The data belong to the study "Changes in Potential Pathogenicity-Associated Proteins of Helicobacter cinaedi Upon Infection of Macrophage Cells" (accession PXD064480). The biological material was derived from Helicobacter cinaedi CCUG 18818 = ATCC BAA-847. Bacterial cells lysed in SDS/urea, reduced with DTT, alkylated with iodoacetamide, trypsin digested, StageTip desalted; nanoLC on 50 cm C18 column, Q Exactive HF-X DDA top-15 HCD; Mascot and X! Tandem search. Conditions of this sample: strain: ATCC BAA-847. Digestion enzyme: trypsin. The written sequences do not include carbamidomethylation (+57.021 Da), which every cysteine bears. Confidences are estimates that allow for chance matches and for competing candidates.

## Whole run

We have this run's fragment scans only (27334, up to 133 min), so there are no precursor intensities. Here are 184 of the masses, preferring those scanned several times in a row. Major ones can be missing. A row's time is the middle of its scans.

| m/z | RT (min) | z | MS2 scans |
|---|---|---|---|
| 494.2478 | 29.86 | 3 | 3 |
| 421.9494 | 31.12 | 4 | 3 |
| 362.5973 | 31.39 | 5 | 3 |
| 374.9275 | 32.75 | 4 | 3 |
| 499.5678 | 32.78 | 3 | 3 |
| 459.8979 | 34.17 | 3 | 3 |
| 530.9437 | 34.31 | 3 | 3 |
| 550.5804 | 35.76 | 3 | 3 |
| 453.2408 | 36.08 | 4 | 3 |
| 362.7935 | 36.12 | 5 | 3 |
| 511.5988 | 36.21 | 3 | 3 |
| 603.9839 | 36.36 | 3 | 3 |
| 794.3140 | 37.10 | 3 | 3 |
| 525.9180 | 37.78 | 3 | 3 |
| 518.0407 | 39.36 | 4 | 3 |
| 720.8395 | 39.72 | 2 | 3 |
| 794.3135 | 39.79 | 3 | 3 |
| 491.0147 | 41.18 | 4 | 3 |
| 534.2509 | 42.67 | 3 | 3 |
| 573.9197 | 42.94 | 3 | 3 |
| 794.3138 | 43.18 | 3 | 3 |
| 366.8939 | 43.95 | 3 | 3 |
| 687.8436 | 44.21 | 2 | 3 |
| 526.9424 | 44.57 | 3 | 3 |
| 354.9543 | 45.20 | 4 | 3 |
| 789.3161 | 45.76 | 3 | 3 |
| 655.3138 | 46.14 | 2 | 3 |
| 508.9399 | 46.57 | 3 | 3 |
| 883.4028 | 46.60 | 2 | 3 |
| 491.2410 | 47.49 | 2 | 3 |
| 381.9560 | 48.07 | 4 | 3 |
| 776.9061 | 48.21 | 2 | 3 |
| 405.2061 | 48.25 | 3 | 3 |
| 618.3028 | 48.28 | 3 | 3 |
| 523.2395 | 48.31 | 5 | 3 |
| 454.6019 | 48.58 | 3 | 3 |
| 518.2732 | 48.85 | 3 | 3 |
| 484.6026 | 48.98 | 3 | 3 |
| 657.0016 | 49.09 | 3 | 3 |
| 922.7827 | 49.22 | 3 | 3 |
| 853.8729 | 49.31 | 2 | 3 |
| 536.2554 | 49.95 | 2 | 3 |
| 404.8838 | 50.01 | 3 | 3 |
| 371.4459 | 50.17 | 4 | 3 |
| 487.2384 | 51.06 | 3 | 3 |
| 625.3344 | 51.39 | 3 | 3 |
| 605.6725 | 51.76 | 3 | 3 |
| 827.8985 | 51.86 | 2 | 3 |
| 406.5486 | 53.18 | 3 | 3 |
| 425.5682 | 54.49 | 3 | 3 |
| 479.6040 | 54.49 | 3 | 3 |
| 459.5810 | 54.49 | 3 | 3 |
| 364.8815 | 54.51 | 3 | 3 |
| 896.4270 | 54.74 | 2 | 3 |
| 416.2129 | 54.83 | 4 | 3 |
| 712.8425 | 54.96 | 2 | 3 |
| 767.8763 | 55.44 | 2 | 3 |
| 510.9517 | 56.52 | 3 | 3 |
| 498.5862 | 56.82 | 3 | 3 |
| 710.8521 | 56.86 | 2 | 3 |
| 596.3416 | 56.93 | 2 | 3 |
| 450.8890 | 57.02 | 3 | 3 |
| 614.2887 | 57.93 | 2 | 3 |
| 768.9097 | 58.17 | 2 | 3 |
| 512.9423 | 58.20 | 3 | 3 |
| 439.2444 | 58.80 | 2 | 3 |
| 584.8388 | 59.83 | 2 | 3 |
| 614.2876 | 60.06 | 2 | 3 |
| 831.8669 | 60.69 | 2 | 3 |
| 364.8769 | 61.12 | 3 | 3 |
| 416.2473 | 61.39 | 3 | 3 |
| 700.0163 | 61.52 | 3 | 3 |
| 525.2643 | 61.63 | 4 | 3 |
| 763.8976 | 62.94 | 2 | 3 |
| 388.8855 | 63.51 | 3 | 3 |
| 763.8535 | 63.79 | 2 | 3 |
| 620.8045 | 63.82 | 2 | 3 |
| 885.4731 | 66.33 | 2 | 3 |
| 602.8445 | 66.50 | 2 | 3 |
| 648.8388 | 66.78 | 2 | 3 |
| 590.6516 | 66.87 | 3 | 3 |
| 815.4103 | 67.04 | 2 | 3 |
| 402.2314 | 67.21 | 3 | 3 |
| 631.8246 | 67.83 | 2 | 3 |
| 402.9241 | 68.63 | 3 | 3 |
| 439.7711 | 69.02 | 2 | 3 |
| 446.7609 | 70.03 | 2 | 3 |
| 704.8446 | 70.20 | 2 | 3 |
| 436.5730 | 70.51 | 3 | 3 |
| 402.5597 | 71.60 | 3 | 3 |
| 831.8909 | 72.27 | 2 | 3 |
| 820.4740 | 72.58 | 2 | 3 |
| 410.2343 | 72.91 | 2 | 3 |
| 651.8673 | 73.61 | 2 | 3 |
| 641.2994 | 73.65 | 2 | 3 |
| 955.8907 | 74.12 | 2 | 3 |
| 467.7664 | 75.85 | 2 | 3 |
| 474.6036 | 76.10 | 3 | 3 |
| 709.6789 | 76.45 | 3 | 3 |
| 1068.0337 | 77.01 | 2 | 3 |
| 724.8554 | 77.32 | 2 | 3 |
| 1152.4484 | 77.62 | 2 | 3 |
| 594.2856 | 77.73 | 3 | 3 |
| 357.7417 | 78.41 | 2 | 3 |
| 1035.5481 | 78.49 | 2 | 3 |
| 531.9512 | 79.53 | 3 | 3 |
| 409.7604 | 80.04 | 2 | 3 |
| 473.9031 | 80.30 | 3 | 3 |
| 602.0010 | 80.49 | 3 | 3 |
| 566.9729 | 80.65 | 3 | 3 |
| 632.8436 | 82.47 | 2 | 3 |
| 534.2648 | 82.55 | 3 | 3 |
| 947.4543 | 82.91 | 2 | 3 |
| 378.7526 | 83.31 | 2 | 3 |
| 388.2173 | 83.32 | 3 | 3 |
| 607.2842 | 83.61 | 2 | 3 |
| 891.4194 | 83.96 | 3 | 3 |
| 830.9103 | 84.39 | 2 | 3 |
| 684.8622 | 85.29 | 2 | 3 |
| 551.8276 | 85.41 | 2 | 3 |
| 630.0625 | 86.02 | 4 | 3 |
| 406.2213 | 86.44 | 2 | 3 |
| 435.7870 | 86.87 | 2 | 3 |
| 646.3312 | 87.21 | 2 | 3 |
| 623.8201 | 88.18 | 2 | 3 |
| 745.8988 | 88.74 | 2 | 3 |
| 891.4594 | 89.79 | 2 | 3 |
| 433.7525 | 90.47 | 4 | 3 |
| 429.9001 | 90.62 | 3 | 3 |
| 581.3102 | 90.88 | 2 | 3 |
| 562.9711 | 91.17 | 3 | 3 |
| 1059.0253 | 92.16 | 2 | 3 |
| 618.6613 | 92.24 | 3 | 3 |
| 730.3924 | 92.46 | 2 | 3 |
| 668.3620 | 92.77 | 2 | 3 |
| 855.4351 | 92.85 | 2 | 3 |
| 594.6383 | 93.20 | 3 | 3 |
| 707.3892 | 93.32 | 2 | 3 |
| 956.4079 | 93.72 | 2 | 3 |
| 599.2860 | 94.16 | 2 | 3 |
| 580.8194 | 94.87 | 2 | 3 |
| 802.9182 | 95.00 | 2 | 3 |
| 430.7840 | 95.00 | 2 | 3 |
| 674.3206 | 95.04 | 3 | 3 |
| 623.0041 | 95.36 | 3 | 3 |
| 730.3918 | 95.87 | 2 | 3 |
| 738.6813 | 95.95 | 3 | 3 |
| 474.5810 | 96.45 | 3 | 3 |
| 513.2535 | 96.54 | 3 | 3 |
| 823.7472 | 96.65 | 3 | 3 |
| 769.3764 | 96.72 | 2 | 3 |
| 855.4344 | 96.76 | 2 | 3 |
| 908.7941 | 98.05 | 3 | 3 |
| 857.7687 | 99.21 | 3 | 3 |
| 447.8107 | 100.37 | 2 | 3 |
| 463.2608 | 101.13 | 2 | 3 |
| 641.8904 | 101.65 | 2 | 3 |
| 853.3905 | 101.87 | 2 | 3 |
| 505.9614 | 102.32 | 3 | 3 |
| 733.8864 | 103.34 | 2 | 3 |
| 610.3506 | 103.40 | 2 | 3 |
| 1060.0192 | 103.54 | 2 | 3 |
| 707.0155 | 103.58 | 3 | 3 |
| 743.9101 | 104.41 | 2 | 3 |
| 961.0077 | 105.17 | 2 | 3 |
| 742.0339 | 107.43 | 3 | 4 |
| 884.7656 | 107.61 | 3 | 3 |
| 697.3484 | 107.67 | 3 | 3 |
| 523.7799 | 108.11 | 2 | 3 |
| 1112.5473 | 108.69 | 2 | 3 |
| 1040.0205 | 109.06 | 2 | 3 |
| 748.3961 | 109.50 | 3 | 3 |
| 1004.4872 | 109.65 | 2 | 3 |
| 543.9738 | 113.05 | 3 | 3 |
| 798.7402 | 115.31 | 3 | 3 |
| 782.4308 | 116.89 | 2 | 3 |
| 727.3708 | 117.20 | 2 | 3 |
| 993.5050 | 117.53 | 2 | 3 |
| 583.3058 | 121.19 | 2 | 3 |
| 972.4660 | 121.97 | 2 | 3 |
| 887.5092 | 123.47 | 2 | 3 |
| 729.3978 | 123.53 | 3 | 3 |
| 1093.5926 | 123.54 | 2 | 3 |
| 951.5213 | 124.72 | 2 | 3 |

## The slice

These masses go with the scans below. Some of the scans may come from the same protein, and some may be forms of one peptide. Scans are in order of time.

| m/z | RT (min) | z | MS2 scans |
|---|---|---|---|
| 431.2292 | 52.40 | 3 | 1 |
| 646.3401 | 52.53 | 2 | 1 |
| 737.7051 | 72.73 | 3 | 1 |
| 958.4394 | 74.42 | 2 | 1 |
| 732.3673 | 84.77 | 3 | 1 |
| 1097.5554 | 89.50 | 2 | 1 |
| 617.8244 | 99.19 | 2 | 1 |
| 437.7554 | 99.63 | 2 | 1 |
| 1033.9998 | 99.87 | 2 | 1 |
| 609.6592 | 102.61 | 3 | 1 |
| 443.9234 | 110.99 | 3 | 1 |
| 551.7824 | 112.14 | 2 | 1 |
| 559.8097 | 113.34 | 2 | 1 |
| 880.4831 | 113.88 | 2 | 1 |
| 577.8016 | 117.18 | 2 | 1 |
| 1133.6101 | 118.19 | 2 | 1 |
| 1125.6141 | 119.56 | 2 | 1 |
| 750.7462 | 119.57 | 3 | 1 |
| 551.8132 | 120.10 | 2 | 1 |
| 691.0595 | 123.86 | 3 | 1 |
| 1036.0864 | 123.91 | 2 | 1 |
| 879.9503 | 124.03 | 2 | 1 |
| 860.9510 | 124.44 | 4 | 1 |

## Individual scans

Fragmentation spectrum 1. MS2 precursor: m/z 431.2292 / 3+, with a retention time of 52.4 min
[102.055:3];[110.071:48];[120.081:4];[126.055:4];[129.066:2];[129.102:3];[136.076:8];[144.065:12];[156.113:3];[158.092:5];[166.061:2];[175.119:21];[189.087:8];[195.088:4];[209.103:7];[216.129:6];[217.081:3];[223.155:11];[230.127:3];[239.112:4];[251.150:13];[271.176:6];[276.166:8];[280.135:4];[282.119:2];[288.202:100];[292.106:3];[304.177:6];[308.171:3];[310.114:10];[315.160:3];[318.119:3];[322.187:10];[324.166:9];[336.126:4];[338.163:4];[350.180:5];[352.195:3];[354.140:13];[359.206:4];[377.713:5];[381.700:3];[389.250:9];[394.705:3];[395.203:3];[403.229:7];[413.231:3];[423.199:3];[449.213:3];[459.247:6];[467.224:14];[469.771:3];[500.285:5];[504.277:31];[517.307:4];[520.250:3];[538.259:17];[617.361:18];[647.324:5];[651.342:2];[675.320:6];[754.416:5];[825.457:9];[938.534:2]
Matches:
* DTHLAHITDLR | 99%
Labelled peaks:
175.119 → y1
288.202 → y2
403.229 → y3
504.277 → y4
617.361 → y5
754.416 → y6
377.713 → y6(2+)
825.457 → y7
413.231 → y7(2+)
938.534 → y8
469.771 → y8(2+)
359.206 → y9(3+)
217.081 → b2
354.140 → b3
467.224 → b4
538.259 → b5
675.320 → b6
338.163 → b6(2+)
394.705 → b7(2+)
158.092 → y1-NH3
271.176 → y2-NH3
336.126 → b3-H2O
449.213 → b4-H2O
520.250 → b5-H2O
189.087 → a2
647.324 → a6
209.103 → internal-AH
223.155 → internal-HL-CO
239.112 → internal-TH
251.150 → internal-HL
322.187 → internal-HLA
352.195 → internal-THL
459.247 → internal-HLAH
110.071 → Imm-H
395.203 → b7(2+) 13C

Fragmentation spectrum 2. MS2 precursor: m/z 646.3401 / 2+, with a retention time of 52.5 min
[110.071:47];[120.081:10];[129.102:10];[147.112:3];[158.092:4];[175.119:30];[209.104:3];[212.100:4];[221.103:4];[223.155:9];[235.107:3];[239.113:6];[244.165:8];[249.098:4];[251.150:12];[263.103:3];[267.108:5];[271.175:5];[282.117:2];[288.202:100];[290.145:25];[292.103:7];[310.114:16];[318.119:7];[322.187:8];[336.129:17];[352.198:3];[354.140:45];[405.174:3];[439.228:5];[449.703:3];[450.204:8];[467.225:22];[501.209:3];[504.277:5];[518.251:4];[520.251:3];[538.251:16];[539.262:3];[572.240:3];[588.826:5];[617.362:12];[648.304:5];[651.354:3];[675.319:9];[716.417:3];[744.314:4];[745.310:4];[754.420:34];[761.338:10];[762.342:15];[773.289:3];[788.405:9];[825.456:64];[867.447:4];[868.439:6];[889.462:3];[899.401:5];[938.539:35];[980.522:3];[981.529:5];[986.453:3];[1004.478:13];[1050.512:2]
The same neutral mass as scan 1, in a different charge state and at about the same time. Shared peaks include scan 1's b6, y1, y2, y4, y5, y6, y7 and y8.
Matches:
* DTHLAHITDLR | 99%
Labelled peaks:
175.119 → y1
288.202 → y2
504.277 → y4
617.362 → y5
754.420 → y6
825.456 → y7
938.539 → y8
588.826 → y10(2+)
354.140 → b3
467.225 → b4
675.319 → b6
788.405 → b7
1004.478 → b9
158.092 → y1-NH3
271.175 → y2-NH3
336.129 → b3-H2O
520.251 → b5-H2O
439.228 → a4
209.104 → internal-AH
221.103 → internal-TH-H2O
223.155 → internal-HL-CO
239.113 → internal-TH
251.150 → internal-HL
322.187 → internal-HLA
352.198 → internal-THL
110.071 → Imm-H

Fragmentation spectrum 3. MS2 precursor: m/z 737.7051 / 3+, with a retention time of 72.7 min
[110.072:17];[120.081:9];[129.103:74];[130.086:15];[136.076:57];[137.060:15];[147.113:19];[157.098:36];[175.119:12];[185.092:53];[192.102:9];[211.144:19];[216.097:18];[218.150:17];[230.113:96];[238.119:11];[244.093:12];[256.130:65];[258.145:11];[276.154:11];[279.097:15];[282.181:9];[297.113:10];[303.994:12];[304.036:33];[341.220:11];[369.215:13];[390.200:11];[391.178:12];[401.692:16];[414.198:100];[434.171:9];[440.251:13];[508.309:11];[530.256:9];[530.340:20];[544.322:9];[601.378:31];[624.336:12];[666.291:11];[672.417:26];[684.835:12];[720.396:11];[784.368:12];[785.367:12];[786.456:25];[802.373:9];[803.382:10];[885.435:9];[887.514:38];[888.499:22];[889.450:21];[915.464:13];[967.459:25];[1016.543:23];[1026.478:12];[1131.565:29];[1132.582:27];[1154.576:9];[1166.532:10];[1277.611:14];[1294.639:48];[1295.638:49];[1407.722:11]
Matches:
* SPALAM(ox)NTIYDETNAANLRK as its M+2 isotope | 99%
Labelled peaks:
147.113 → y1
530.340 → y4
601.378 → y5
672.417 → y6
786.456 → y7
887.514 → y8
1016.543 → y9
1131.565 → y10
1294.639 → y11
1407.722 → y12
885.435 → y15(2+)
185.092 → b2
256.130 → b3
369.215 → b4
440.251 → b5
802.373 → b8
915.464 → b9
129.103 → y1-H2O
130.086 → y1-NH3
1277.611 → y11-NH3
238.119 → b3-H2O
784.368 → b8-H2O
157.098 → a2
341.220 → a4
216.097 → internal-NT
279.097 → internal-YD
282.181 → internal-PAL
434.171 → internal-AM(ox)NT
136.076 → Imm-Y
785.367 → b8-H2O 13C
803.382 → b8 13C
1295.638 → y11 13C

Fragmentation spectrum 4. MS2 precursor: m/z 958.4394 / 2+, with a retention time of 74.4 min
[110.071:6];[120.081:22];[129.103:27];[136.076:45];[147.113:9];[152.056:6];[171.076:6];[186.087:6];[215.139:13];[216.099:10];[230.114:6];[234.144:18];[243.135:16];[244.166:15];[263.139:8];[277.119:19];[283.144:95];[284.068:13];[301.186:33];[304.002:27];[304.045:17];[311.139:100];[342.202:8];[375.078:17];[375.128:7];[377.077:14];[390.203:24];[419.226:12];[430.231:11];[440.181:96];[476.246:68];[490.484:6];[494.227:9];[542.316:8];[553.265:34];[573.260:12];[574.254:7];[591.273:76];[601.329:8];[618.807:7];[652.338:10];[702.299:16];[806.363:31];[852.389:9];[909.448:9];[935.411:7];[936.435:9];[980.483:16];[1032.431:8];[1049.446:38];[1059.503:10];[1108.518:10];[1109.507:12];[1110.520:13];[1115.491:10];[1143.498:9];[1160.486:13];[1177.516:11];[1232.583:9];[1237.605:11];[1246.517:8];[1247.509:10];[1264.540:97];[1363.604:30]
Matches:
* YFELVSQNESQN(deam)GGQSK | 99%
Labelled peaks:
147.113 → y1
234.144 → y2
419.226 → y4
476.246 → y5
591.273 → y6
806.363 → y8
935.411 → y9
1049.446 → y10
1177.516 → y11
1264.540 → y12
1363.604 → y13
311.139 → b2
440.181 → b3
553.265 → b4
652.338 → b5
1110.520 → b9
129.103 → y1-H2O
573.260 → y6-H2O
574.254 → y6-NH3
702.299 → y7-NH3
1032.431 → y10-NH3
1160.486 → y11-NH3
1246.517 → y12-H2O
1247.509 → y12-NH3
283.144 → a2
186.087 → internal-GQ
215.139 → internal-EL-CO
216.099 → internal-SQ
243.135 → internal-EL
277.119 → internal-FE
342.202 → internal-ELV
390.203 → internal-FEL
120.081 → Imm-F
136.076 → Imm-Y

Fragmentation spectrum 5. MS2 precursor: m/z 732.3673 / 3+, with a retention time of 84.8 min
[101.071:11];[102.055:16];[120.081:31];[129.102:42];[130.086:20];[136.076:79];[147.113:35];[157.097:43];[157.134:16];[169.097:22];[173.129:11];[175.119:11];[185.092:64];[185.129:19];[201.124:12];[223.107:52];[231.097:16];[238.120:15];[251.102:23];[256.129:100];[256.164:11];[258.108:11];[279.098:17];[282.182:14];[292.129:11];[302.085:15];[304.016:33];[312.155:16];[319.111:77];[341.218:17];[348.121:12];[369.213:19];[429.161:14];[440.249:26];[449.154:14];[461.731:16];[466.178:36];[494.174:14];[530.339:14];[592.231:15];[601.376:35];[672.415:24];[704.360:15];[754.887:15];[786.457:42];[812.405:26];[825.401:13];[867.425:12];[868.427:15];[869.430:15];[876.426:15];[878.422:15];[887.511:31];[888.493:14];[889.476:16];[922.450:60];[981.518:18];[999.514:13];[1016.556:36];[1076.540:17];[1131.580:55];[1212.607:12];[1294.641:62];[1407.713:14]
Matches:
* SPALAMN(deam)TIYDETNAANLRK as its M+1 isotope | 90%
Labelled peaks:
147.113 → y1
530.339 → y4
601.376 → y5
672.415 → y6
786.457 → y7
887.511 → y8
1016.556 → y9
1131.580 → y10
1294.641 → y11
1407.713 → y12
704.360 → y12(2+)
754.887 → y13(2+)
812.405 → y14(2+)
185.092 → b2
256.129 → b3
369.213 → b4
440.249 → b5
129.102 → y1-H2O
130.086 → y1-NH3
999.514 → y9-NH3
238.120 → b3-H2O
157.097 → a2
341.218 → a4
157.134 → internal-AL-CO
169.097 → internal-PA
185.129 → internal-AL
231.097 → internal-ET
251.102 → internal-YD-CO
256.164 → internal-ALA
279.098 → internal-YD
282.182 → internal-PAL
348.121 → internal-MN(deam)T
102.055 → Imm-E
136.076 → Imm-Y

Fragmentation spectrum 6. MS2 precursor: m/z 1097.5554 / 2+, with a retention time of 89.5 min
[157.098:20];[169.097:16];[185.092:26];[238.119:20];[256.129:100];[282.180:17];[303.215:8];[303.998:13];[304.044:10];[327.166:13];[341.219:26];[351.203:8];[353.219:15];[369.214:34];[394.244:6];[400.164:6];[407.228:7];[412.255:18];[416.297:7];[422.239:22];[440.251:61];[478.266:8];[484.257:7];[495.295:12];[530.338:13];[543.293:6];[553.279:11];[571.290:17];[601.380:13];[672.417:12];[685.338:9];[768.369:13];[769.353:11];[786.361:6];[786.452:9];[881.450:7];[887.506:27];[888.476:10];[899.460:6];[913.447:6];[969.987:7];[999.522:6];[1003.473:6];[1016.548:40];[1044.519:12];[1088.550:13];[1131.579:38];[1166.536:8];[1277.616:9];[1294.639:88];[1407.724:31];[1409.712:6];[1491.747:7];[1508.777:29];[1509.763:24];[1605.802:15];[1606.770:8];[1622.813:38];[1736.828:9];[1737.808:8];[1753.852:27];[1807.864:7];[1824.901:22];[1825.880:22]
Matches:
* SPALAMNTIYDETNAANLRK as its M+1 isotope | 99%
Labelled peaks:
303.215 → y2
416.297 → y3
530.338 → y4
601.380 → y5
672.417 → y6
786.452 → y7
887.506 → y8
1016.548 → y9
1131.579 → y10
1294.639 → y11
1407.724 → y12
1508.777 → y13
1622.813 → y14
1753.852 → y15
1824.901 → y16
185.092 → b2
256.129 → b3
369.214 → b4
440.251 → b5
571.290 → b6
685.338 → b7
899.460 → b9
999.522 → y9-NH3
1277.616 → y11-NH3
1491.747 → y13-NH3
1605.802 → y14-NH3
1736.828 → y15-NH3
1807.864 → y16-NH3
238.119 → b3-H2O
351.203 → b4-H2O
422.239 → b5-H2O
553.279 → b6-H2O
768.369 → b8-H2O
769.353 → b8-NH3
881.450 → b9-H2O
1044.519 → b10-H2O
157.098 → a2
341.219 → a4
412.255 → a5
543.293 → a6
1088.550 → parent-NH3(2+)
169.097 → internal-PA
282.180 → internal-PAL
353.219 → internal-PALA
484.257 → internal-PALAM

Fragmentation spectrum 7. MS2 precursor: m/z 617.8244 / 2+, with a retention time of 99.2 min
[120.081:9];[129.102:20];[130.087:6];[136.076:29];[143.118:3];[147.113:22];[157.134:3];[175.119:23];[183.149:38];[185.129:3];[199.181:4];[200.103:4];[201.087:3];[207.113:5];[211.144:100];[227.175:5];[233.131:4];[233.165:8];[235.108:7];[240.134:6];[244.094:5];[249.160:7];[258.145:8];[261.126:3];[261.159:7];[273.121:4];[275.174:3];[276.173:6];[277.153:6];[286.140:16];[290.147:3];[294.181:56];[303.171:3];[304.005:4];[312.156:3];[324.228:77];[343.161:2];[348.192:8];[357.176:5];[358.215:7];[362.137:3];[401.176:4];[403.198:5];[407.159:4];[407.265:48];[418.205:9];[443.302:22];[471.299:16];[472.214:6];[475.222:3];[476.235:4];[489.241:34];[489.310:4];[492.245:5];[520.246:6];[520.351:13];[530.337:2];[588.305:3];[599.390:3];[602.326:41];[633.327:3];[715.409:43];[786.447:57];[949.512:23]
Matches:
* GDLYALIAQDR | 99%
Labelled peaks:
175.119 → y1
290.147 → y2
418.205 → y3
489.241 → y4
602.326 → y5
715.409 → y6
786.447 → y7
949.512 → y8
286.140 → b3
633.327 → b6
273.121 → y2-NH3
401.176 → y3-NH3
472.214 → y4-NH3
258.145 → a3
348.192 → internal-LYA
136.076 → Imm-Y

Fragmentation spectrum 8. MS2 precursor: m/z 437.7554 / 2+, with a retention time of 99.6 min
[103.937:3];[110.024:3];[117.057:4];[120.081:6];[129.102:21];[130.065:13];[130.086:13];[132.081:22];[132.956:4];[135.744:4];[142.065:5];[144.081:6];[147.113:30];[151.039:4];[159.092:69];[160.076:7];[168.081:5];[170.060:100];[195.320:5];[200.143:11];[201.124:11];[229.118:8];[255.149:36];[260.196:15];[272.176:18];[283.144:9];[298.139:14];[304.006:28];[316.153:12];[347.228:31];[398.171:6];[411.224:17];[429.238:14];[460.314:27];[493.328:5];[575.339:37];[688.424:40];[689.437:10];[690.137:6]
Matches:
* WLDLSLK | 99%
Labelled peaks:
147.113 → y1
260.196 → y2
347.228 → y3
460.314 → y4
575.339 → y5
688.424 → y6
129.102 → y1-H2O
130.086 → y1-NH3
272.176 → a2
429.238 → parent-NH3(2+)
201.124 → internal-LS
229.118 → internal-LD
159.092 → Imm-W

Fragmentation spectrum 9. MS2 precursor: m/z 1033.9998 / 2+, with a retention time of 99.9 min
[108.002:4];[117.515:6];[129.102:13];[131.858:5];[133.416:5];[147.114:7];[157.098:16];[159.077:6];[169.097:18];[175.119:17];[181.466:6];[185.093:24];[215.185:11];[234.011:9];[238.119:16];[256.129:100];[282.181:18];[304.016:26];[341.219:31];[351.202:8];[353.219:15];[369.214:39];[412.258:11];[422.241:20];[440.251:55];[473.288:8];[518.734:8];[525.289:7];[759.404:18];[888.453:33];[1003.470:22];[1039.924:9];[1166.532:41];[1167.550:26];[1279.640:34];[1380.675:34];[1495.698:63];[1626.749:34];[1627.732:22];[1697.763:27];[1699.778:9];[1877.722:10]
Matches:
* SPALAMN(deam)TIYDETNAANLR as its M+1 isotope | 90%
Labelled peaks:
175.119 → y1
473.288 → y4
759.404 → y7
888.453 → y8
1003.470 → y9
1166.532 → y10
1279.640 → y11
1380.675 → y12
1495.698 → y13
1626.749 → y14
1697.763 → y15
185.093 → b2
256.129 → b3
369.214 → b4
440.251 → b5
238.119 → b3-H2O
351.202 → b4-H2O
422.241 → b5-H2O
157.098 → a2
341.219 → a4
412.258 → a5
169.097 → internal-PA
282.181 → internal-PAL
353.219 → internal-PALA

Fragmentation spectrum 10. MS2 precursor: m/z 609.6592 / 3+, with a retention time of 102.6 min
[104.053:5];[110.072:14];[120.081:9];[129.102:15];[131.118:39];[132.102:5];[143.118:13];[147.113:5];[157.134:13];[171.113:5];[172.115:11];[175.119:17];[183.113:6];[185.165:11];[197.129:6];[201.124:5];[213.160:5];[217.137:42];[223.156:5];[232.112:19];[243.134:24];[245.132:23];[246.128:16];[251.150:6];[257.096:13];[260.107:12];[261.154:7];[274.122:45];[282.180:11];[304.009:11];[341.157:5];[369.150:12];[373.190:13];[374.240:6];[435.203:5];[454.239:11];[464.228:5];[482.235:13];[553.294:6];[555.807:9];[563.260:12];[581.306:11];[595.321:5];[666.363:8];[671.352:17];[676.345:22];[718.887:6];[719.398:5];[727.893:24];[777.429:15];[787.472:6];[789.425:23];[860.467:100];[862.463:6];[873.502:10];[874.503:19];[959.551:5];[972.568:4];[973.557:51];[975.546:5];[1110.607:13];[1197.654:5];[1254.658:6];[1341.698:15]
Matches:
* LCVLSGSHIALLQMER | 99%
Labelled peaks:
175.119 → y1
435.203 → y3
563.260 → y4
676.345 → y5
789.425 → y6
860.467 → y7
973.557 → y8
1110.607 → y9
555.807 → y9(2+)
1197.654 → y10
1254.658 → y11
1341.698 → y12
671.352 → y12(2+)
727.893 → y13(2+)
777.429 → y14(2+)
274.122 → b2
373.190 → b3
718.887 → y13-H2O(2+)
246.128 → a2
183.113 → internal-LS-H2O
185.165 → internal-VL-CO
201.124 → internal-LS
213.160 → internal-VL
223.156 → internal-HI-CO
232.112 → internal-CV-CO
251.150 → internal-HI
260.107 → internal-CV
369.150 → internal-SGSH
104.053 → Imm-M
110.072 → Imm-H

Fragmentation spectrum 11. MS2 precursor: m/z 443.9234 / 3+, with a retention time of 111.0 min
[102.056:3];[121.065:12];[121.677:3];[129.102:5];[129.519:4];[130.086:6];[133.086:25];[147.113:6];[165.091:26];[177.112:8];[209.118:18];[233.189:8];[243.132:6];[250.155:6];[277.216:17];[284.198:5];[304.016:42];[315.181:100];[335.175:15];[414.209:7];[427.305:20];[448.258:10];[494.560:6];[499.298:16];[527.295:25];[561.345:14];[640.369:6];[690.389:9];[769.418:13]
Matches:
* AREGLLELLGMK | 99%
Labelled peaks:
147.113 → y1
335.175 → y3
448.258 → y4
561.345 → y5
690.389 → y6
414.209 → b4
527.295 → b5
640.369 → b6
769.418 → b7
129.102 → y1-H2O
130.086 → y1-NH3
499.298 → a5
284.198 → internal-GLL
102.056 → Imm-E

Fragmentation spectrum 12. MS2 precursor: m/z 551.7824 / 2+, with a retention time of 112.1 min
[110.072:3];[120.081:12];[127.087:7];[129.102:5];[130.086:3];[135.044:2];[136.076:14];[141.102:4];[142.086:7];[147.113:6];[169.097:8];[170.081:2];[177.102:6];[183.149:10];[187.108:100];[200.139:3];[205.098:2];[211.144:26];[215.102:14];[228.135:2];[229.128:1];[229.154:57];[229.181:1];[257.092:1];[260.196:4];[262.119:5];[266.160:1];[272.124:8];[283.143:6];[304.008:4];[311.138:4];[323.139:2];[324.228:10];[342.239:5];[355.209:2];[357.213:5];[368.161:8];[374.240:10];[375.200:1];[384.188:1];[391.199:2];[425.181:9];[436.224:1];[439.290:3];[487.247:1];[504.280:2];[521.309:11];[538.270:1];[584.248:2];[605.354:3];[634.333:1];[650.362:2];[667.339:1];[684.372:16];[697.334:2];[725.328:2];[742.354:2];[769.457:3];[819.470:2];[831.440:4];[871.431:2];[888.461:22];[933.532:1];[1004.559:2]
Matches:
* DVGFYFNLK | 99%
Labelled peaks:
147.113 → y1
260.196 → y2
374.240 → y3
521.309 → y4
684.372 → y5
831.440 → y6
888.461 → y7
215.102 → b2
272.124 → b3
129.102 → y1-H2O
130.086 → y1-NH3
357.213 → y3-NH3
504.280 → y4-NH3
667.339 → y5-NH3
871.431 → y7-NH3
436.224 → y7-NH3(2+)
187.108 → a2
177.102 → internal-GF-CO
200.139 → internal-NL-CO
205.098 → internal-GF
228.135 → internal-NL
262.119 → internal-FN
283.143 → internal-FY-CO
311.138 → internal-FY
368.161 → internal-GFY
375.200 → internal-FNL
425.181 → internal-YFN
538.270 → internal-YFNL
120.081 → Imm-F
136.076 → Imm-Y

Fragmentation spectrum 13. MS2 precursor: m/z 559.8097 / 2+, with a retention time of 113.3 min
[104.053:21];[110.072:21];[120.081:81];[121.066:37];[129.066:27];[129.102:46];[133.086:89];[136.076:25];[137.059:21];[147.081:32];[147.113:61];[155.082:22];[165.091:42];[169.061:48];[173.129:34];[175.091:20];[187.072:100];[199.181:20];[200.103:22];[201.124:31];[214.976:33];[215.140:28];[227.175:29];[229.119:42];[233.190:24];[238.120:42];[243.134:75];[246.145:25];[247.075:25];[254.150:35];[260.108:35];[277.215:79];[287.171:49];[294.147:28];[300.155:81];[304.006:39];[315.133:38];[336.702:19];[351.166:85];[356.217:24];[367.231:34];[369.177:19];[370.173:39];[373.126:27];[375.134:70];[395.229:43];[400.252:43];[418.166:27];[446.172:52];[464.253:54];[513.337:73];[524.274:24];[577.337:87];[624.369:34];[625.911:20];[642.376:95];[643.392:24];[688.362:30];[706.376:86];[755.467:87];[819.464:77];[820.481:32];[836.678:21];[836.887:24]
Matches:
* EGLLELLGM(ox)K | 99%
Labelled peaks:
147.113 → y1
294.147 → y2
351.166 → y3
464.253 → y4
577.337 → y5
706.376 → y6
819.464 → y7
187.072 → b2
300.155 → b3
129.102 → y1-H2O
287.171 → y3-CH4SO
400.252 → y4-CH4SO
513.337 → y5-CH4SO
642.376 → y6-CH4SO
688.362 → y6-H2O
755.467 → y7-CH4SO
169.061 → b2-H2O
395.229 → b4-H2O
524.274 → b5-H2O
356.217 → internal-LLE
104.053 → Imm-M

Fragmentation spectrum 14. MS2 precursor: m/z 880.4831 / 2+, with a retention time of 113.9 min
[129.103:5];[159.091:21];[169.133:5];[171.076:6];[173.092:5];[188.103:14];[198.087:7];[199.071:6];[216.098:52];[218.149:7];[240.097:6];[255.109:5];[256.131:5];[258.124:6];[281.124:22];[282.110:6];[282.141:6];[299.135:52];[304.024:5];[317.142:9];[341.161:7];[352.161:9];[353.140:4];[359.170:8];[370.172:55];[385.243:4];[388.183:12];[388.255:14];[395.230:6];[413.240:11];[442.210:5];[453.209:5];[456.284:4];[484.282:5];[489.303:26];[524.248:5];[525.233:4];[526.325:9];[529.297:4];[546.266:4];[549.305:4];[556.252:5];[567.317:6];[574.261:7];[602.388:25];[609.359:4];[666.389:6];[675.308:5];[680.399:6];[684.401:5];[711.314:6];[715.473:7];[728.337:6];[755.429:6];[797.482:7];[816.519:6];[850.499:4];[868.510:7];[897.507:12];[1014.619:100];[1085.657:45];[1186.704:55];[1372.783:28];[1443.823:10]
Matches:
* NTTAWTAPTTIITGLAK | 99%
Labelled peaks:
218.149 → y2
388.255 → y4
489.303 → y5
602.388 → y6
715.473 → y7
816.519 → y8
1014.619 → y10
1085.657 → y11
1186.704 → y12
1372.783 → y13
1443.823 → y14
216.098 → b2
317.142 → b3
388.183 → b4
574.261 → b5
675.308 → b6
129.103 → y1-H2O
198.087 → b2-H2O
199.071 → b2-NH3
299.135 → b3-H2O
370.172 → b4-H2O
556.252 → b5-H2O
728.337 → b7-H2O
188.103 → a2
546.266 → a5
173.092 → internal-TA
258.124 → internal-AW
341.161 → internal-TAW-H2O
359.170 → internal-TAW
385.243 → internal-IITG
413.240 → internal-PTTI
526.325 → internal-PTTII
159.091 → Imm-W

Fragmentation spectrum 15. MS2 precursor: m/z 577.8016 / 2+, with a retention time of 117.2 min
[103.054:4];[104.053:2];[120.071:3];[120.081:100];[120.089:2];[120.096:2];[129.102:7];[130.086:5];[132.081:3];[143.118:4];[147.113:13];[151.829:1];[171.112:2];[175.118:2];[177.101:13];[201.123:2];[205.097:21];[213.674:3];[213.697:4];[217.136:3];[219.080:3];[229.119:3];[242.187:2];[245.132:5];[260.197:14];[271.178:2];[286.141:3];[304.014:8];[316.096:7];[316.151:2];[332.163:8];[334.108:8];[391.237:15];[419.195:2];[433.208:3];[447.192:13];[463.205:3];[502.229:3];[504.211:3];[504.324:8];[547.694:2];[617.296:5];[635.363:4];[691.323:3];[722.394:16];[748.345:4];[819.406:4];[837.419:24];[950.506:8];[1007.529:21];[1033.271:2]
Matches:
* FGLDSMLMLK | 99%
Labelled peaks:
147.113 → y1
260.197 → y2
391.237 → y3
504.324 → y4
635.363 → y5
722.394 → y6
837.419 → y7
950.506 → y8
1007.529 → y9
205.097 → b2
433.208 → b4
129.102 → y1-H2O
130.086 → y1-NH3
242.187 → y2-H2O
819.406 → y7-H2O
502.229 → b5-H2O
177.101 → a2
143.118 → internal-GL-CO
171.112 → internal-GL
201.123 → internal-LD-CO
217.136 → internal-ML-CO
219.080 → internal-SM
229.119 → internal-LD
245.132 → internal-ML
286.141 → internal-GLD
316.096 → internal-DSM-H2O
316.151 → internal-LDS
332.163 → internal-SML
334.108 → internal-DSM
447.192 → internal-LDSM
463.205 → internal-SMLM
104.053 → Imm-M
120.081 → Imm-F

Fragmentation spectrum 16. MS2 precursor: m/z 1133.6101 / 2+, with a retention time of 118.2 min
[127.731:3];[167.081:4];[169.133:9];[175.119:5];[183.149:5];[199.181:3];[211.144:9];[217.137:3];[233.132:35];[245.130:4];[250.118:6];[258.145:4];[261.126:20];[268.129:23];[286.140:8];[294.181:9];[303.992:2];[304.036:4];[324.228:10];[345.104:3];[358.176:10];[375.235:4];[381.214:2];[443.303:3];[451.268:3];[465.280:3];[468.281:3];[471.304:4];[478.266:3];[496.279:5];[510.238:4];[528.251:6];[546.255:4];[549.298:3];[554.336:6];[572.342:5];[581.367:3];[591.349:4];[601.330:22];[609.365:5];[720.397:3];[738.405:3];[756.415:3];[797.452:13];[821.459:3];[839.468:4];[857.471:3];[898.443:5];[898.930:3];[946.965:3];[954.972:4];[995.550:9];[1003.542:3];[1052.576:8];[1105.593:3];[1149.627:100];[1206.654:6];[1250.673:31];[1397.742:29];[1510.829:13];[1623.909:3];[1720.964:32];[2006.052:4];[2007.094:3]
Matches:
* M(ox)LPSTPLLFTPGPTPVPESLR | 99%
Labelled peaks:
175.119 → y1
375.235 → y3
601.330 → y5
797.452 → y7
995.550 → y9
1052.576 → y10
1149.627 → y11
1250.673 → y12
1397.742 → y13
1510.829 → y14
1623.909 → y15
1720.964 → y16
1003.542 → y19(2+)
261.126 → b2
358.176 → b3
546.255 → b5
294.181 → b3-CH4SO
381.214 → b4-CH4SO
528.251 → b5-H2O
233.132 → a2
183.149 → internal-LP-CO
211.144 → internal-LP
268.129 → internal-PST-H2O
286.140 → internal-PST
324.228 → internal-PLL
496.279 → internal-PSTPL
572.342 → internal-PLLFT
609.365 → internal-PSTPLL

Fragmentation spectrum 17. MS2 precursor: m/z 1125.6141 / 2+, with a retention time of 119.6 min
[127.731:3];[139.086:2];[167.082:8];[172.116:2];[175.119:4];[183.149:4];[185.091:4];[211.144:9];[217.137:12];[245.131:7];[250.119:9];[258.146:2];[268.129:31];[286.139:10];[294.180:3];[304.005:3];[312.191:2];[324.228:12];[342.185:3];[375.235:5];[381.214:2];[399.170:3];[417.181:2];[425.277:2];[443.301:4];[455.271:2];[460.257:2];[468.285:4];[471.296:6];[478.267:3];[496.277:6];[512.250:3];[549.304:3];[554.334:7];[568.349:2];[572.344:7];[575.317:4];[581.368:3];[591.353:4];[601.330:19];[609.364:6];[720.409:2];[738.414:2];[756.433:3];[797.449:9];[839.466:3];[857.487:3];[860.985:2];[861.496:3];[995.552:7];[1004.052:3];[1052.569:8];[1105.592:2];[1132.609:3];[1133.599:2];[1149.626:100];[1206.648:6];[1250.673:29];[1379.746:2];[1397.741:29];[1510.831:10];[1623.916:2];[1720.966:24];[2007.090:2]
Compared with scan 16, the neutral mass is about 15.99 Da lighter. Recurring here: that scan's y9, y10, y11, y12, y13, y14, y15 and y16. Shifted by that mass: that scan's b2 to 245.131, b3 to 342.185.
Matches:
* MLPSTPLLFTPGPTPVPESLR | 99%
Labelled peaks:
175.119 → y1
375.235 → y3
601.330 → y5
797.449 → y7
995.552 → y9
1052.569 → y10
1149.626 → y11
575.317 → y11(2+)
1250.673 → y12
1397.741 → y13
1510.831 → y14
1623.916 → y15
1720.966 → y16
860.985 → y16(2+)
245.131 → b2
342.185 → b3
1132.609 → y11-NH3
512.250 → b5-H2O
217.137 → a2
167.082 → internal-PS-H2O
183.149 → internal-LP-CO
185.091 → internal-PS
211.144 → internal-LP
268.129 → internal-PST-H2O
286.139 → internal-PST
294.180 → internal-PVP
312.191 → internal-TPL
324.228 → internal-PLL
425.277 → internal-TPLL
471.296 → internal-PLLF
496.277 → internal-PSTPL
549.304 → internal-PGPTPV
572.344 → internal-PLLFT
609.364 → internal-PSTPLL

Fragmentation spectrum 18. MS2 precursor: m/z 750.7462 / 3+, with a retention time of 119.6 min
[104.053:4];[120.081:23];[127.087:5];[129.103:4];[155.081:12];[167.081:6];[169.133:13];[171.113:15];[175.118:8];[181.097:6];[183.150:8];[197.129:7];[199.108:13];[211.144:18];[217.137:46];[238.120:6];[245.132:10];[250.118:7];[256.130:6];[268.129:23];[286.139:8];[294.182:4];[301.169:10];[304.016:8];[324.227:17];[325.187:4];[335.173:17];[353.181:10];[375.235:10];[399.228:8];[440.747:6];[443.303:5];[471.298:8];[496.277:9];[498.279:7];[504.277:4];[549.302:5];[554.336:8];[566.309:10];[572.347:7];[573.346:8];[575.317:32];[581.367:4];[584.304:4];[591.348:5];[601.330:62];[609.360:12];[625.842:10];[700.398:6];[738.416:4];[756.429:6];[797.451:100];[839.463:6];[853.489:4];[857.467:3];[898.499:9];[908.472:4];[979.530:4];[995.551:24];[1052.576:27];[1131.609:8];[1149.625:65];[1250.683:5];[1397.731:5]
The same neutral mass as scan 17, in a different charge state and at about the same time. The peaks in common include that scan's y5, y7, y9, y10, y11, y11(2+), y12 and y13.
Matches:
* MLPSTPLLFTPGPTPVPESLR | 99%
Labelled peaks:
175.118 → y1
375.235 → y3
504.277 → y4
601.330 → y5
301.169 → y5(2+)
700.398 → y6
797.451 → y7
399.228 → y7(2+)
898.499 → y8
995.551 → y9
498.279 → y9(2+)
1052.576 → y10
1149.625 → y11
575.317 → y11(2+)
1250.683 → y12
625.842 → y12(2+)
1397.731 → y13
245.132 → b2
853.489 → b8
584.304 → y5-NH3
440.747 → y8-H2O(2+)
1131.609 → y11-H2O
566.309 → y11-H2O(2+)
217.137 → a2
127.087 → internal-PG-CO
155.081 → internal-PG
169.133 → internal-PV-CO
171.113 → internal-TP-CO
181.097 → internal-TP-H2O
183.150 → internal-LP-CO
197.129 → internal-PV
199.108 → internal-TP
211.144 → internal-LP
238.120 → internal-TPG-H2O
256.130 → internal-TPG
268.129 → internal-PST-H2O
286.139 → internal-PST
294.182 → internal-PVP
324.227 → internal-PLL
353.181 → internal-TPGP
471.298 → internal-PLLF
496.277 → internal-PSTPL
549.302 → internal-PGPTPV
572.347 → internal-PLLFT
609.360 → internal-PSTPLL
104.053 → Imm-M
120.081 → Imm-F

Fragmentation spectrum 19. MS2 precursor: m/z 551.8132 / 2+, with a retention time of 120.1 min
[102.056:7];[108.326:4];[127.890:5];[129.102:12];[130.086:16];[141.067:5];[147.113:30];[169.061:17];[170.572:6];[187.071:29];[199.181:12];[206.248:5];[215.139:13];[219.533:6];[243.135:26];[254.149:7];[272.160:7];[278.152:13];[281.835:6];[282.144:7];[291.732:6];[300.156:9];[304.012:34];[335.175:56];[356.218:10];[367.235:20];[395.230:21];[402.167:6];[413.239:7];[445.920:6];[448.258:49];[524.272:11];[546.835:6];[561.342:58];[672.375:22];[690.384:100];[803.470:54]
Against scan 13, the neutral mass is about 15.99 Da lighter. Shared peaks include that scan's b2, b3 and y1. Shifted by that mass: scan 13's y2 to 278.152, y3 to 335.175, y4 to 448.258, y5 to 561.342, y6 to 690.384.
Matches:
* EGLLELLGMK | 99%
Labelled peaks:
147.113 → y1
278.152 → y2
335.175 → y3
448.258 → y4
561.342 → y5
690.384 → y6
803.470 → y7
187.071 → b2
300.156 → b3
413.239 → b4
129.102 → y1-H2O
130.086 → y1-NH3
672.375 → y6-H2O
169.061 → b2-H2O
282.144 → b3-H2O
395.230 → b4-H2O
524.272 → b5-H2O
102.056 → a1
272.160 → a3
215.139 → internal-LE-CO
243.135 → internal-LE
356.218 → internal-LLE

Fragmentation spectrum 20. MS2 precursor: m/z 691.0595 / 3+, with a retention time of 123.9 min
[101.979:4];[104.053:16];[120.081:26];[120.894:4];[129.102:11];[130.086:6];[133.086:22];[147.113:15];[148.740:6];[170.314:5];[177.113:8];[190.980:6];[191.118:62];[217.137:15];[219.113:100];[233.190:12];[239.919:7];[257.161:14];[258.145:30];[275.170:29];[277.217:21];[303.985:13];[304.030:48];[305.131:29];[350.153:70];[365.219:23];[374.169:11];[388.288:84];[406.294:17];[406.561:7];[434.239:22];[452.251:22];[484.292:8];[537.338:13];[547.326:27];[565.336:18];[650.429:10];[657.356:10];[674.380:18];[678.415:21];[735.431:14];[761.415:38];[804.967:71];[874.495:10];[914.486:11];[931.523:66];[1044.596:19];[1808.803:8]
Matches:
* AFMLPPGLSIIGLSSQAIQK | 99%
Labelled peaks:
147.113 → y1
275.170 → y2
674.380 → y6
761.415 → y7
874.495 → y8
931.523 → y9
1044.596 → y10
804.967 → y16(2+)
219.113 → b2
350.153 → b3
914.486 → b9
129.102 → y1-H2O
130.086 → y1-NH3
257.161 → y2-H2O
258.145 → y2-NH3
657.356 → y6-NH3
191.118 → a2
365.219 → internal-LPPG
374.169 → internal-SSQA
452.251 → internal-PPGLS
565.336 → internal-PPGLSI
104.053 → Imm-M
120.081 → Imm-F

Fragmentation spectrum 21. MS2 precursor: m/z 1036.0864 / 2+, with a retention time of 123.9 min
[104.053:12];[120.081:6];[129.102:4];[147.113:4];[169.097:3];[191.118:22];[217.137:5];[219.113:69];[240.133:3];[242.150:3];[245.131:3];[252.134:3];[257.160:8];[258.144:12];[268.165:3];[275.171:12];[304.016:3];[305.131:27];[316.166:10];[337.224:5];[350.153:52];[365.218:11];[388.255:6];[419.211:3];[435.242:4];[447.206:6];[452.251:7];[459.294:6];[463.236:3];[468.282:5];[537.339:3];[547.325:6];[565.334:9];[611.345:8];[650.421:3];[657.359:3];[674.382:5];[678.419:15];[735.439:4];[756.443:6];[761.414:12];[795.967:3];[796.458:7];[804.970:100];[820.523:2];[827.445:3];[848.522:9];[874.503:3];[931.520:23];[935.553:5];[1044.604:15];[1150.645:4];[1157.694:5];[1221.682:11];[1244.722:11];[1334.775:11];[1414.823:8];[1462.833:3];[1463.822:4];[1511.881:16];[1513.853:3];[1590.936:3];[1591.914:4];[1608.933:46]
Same neutral mass as scan 20, at another charge and at about the same time. Shared peaks include that scan's y1, y2, y6, y7, y8, y9, y10 and y16(2+).
Matches:
* AFMLPPGLSIIGLSSQAIQK | 99%
Labelled peaks:
147.113 → y1
275.171 → y2
388.255 → y3
459.294 → y4
674.382 → y6
761.414 → y7
874.503 → y8
931.520 → y9
1044.604 → y10
1157.694 → y11
1244.722 → y12
1414.823 → y14
1511.881 → y15
756.443 → y15(2+)
1608.933 → y16
804.970 → y16(2+)
219.113 → b2
350.153 → b3
463.236 → b4
827.445 → b8
129.102 → y1-H2O
257.160 → y2-H2O
258.144 → y2-NH3
657.359 → y6-NH3
1591.914 → y16-NH3
795.967 → y16-H2O(2+)
796.458 → y16-NH3(2+)
191.118 → a2
435.242 → a4
217.137 → internal-ML-CO
242.150 → internal-IQ
245.131 → internal-ML
252.134 → internal-PPG
268.165 → internal-PGL
365.218 → internal-LPPG
452.251 → internal-PPGLS
468.282 → internal-PGLSI
565.334 → internal-PPGLSI
104.053 → Imm-M
120.081 → Imm-F

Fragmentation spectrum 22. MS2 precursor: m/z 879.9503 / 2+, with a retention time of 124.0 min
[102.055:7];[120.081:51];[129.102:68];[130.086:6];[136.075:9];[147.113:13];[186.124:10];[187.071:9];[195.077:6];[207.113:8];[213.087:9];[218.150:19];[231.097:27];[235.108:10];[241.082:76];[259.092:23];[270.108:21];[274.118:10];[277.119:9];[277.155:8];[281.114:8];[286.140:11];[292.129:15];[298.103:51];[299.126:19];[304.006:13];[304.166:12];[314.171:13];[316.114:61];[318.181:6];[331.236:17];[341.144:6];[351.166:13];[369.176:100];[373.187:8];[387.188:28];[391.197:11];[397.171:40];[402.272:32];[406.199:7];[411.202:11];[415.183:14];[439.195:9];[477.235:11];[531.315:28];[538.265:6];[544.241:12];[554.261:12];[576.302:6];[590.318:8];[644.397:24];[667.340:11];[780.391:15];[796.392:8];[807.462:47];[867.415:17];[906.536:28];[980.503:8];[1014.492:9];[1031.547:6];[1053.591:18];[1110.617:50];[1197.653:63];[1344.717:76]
Matches:
* EEGVFSGFVYLEALAK | 99%
Labelled peaks:
147.113 → y1
218.150 → y2
331.236 → y3
402.272 → y4
531.315 → y5
644.397 → y6
807.462 → y7
906.536 → y8
1053.591 → y9
1110.617 → y10
1197.653 → y11
1344.717 → y12
259.092 → b2
316.114 → b3
415.183 → b4
129.102 → y1-H2O
130.086 → y1-NH3
590.318 → y11-H2O(2+)
241.082 → b2-H2O
298.103 → b3-H2O
397.171 → b4-H2O
544.241 → b5-H2O
102.055 → a1
231.097 → a2
387.188 → a4
187.071 → internal-EG
207.113 → internal-FS-CO
235.108 → internal-FS
274.118 → internal-FSG-H2O
277.155 → internal-YL
286.140 → internal-EGV
292.129 → internal-FSG
304.166 → internal-GVF
314.171 → internal-LEA
391.197 → internal-GVFS
406.199 → internal-YLE
439.195 → internal-FSGF
477.235 → internal-YLEA
120.081 → Imm-F
136.075 → Imm-Y

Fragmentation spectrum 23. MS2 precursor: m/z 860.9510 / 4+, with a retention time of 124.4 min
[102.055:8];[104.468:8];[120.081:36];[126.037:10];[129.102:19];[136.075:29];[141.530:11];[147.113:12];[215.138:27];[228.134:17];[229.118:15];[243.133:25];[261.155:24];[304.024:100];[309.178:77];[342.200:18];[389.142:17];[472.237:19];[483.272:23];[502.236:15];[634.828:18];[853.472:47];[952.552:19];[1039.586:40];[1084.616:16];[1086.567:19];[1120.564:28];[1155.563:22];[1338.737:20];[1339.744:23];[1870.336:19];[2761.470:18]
Matches:
* LEASGNINLENIVEYAQSGVDAISVGSLIHQAK as its M+1 isotope | 90%
Labelled peaks:
147.113 → y1
483.272 → y4
952.552 → y9
1039.586 → y10
1338.737 → y13
1086.567 → y21(2+)
243.133 → b2
1155.563 → b11
129.102 → y1-H2O
215.138 → a2
342.200 → internal-IVE
102.055 → Imm-E
136.075 → Imm-Y
1339.744 → y13 13C

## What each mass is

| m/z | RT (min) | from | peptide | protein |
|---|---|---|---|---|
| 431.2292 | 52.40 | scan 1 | DTHLAHITDLR | nadC |
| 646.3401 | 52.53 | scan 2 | DTHLAHITDLR | nadC |
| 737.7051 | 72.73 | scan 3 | SPALAM(ox)NTIYDETNAANLRK as its M+2 isotope | Aminotransferase (A0AAI8QHR0) |
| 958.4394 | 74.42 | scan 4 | YFELVSQNESQN(deam)GGQSK | Aminotransferase (A0AAI8QHR0) |
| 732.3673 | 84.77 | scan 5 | SPALAMN(deam)TIYDETNAANLRK as its M+1 isotope | Aminotransferase (A0AAI8QHR0) |
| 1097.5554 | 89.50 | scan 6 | SPALAMNTIYDETNAANLRK as its M+1 isotope | Aminotransferase (A0AAI8QHR0) |
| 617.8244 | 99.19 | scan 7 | GDLYALIAQDR | nadC |
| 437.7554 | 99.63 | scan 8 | WLDLSLK | nadC |
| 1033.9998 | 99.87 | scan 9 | SPALAMN(deam)TIYDETNAANLR as its M+1 isotope | Aminotransferase (A0AAI8QHR0) |
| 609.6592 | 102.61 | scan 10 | LCVLSGSHIALLQMER | nadC |
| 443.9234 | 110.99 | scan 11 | AREGLLELLGMK | Aminotransferase (A0AAI8QHR0) |
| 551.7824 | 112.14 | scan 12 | DVGFYFNLK | Aminotransferase (A0AAI8QHR0) |
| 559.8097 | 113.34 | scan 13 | EGLLELLGM(ox)K | Aminotransferase (A0AAI8QHR0) |
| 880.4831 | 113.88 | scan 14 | NTTAWTAPTTIITGLAK | Aminotransferase (A0AAI8QHR0) |
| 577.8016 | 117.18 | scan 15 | FGLDSMLMLK | nadC |
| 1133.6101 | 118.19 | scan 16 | M(ox)LPSTPLLFTPGPTPVPESLR | Aminotransferase (A0AAI8QHR0) |
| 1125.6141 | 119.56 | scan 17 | MLPSTPLLFTPGPTPVPESLR | Aminotransferase (A0AAI8QHR0) |
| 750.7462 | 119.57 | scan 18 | MLPSTPLLFTPGPTPVPESLR | Aminotransferase (A0AAI8QHR0) |
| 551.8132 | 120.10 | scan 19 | EGLLELLGMK | Aminotransferase (A0AAI8QHR0) |
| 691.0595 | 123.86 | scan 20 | AFMLPPGLSIIGLSSQAIQK | Aminotransferase (A0AAI8QHR0) |
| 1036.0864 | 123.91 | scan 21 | AFMLPPGLSIIGLSSQAIQK | Aminotransferase (A0AAI8QHR0) |
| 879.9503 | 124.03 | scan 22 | EEGVFSGFVYLEALAK | nadC |
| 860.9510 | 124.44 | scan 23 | LEASGNINLENIVEYAQSGVDAISVGSLIHQAK as its M+1 isotope | nadC |

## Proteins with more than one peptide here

- Scans 1, 2, 7, 8, 10, 15, 22 and 23: 7 peptides of nicotinate-nucleotide diphosphorylase (carboxylating) (nadC, A0AAI8QH00). These scans cover residues 21-31, 41-56, 78-93, 151-171 and 234-273 of its 277 residues.
- Scans 3, 4, 5, 6, 9, 11, 12, 13, 14, 16, 17, 18, 19, 20 and 21: 9 peptides of Aminotransferase (HCBAA847_2065, A0AAI8QHR0). These scans cover residues 1-21, 43-54, 190-209, 214-222, 231-264 and 295-314 of its 385 residues.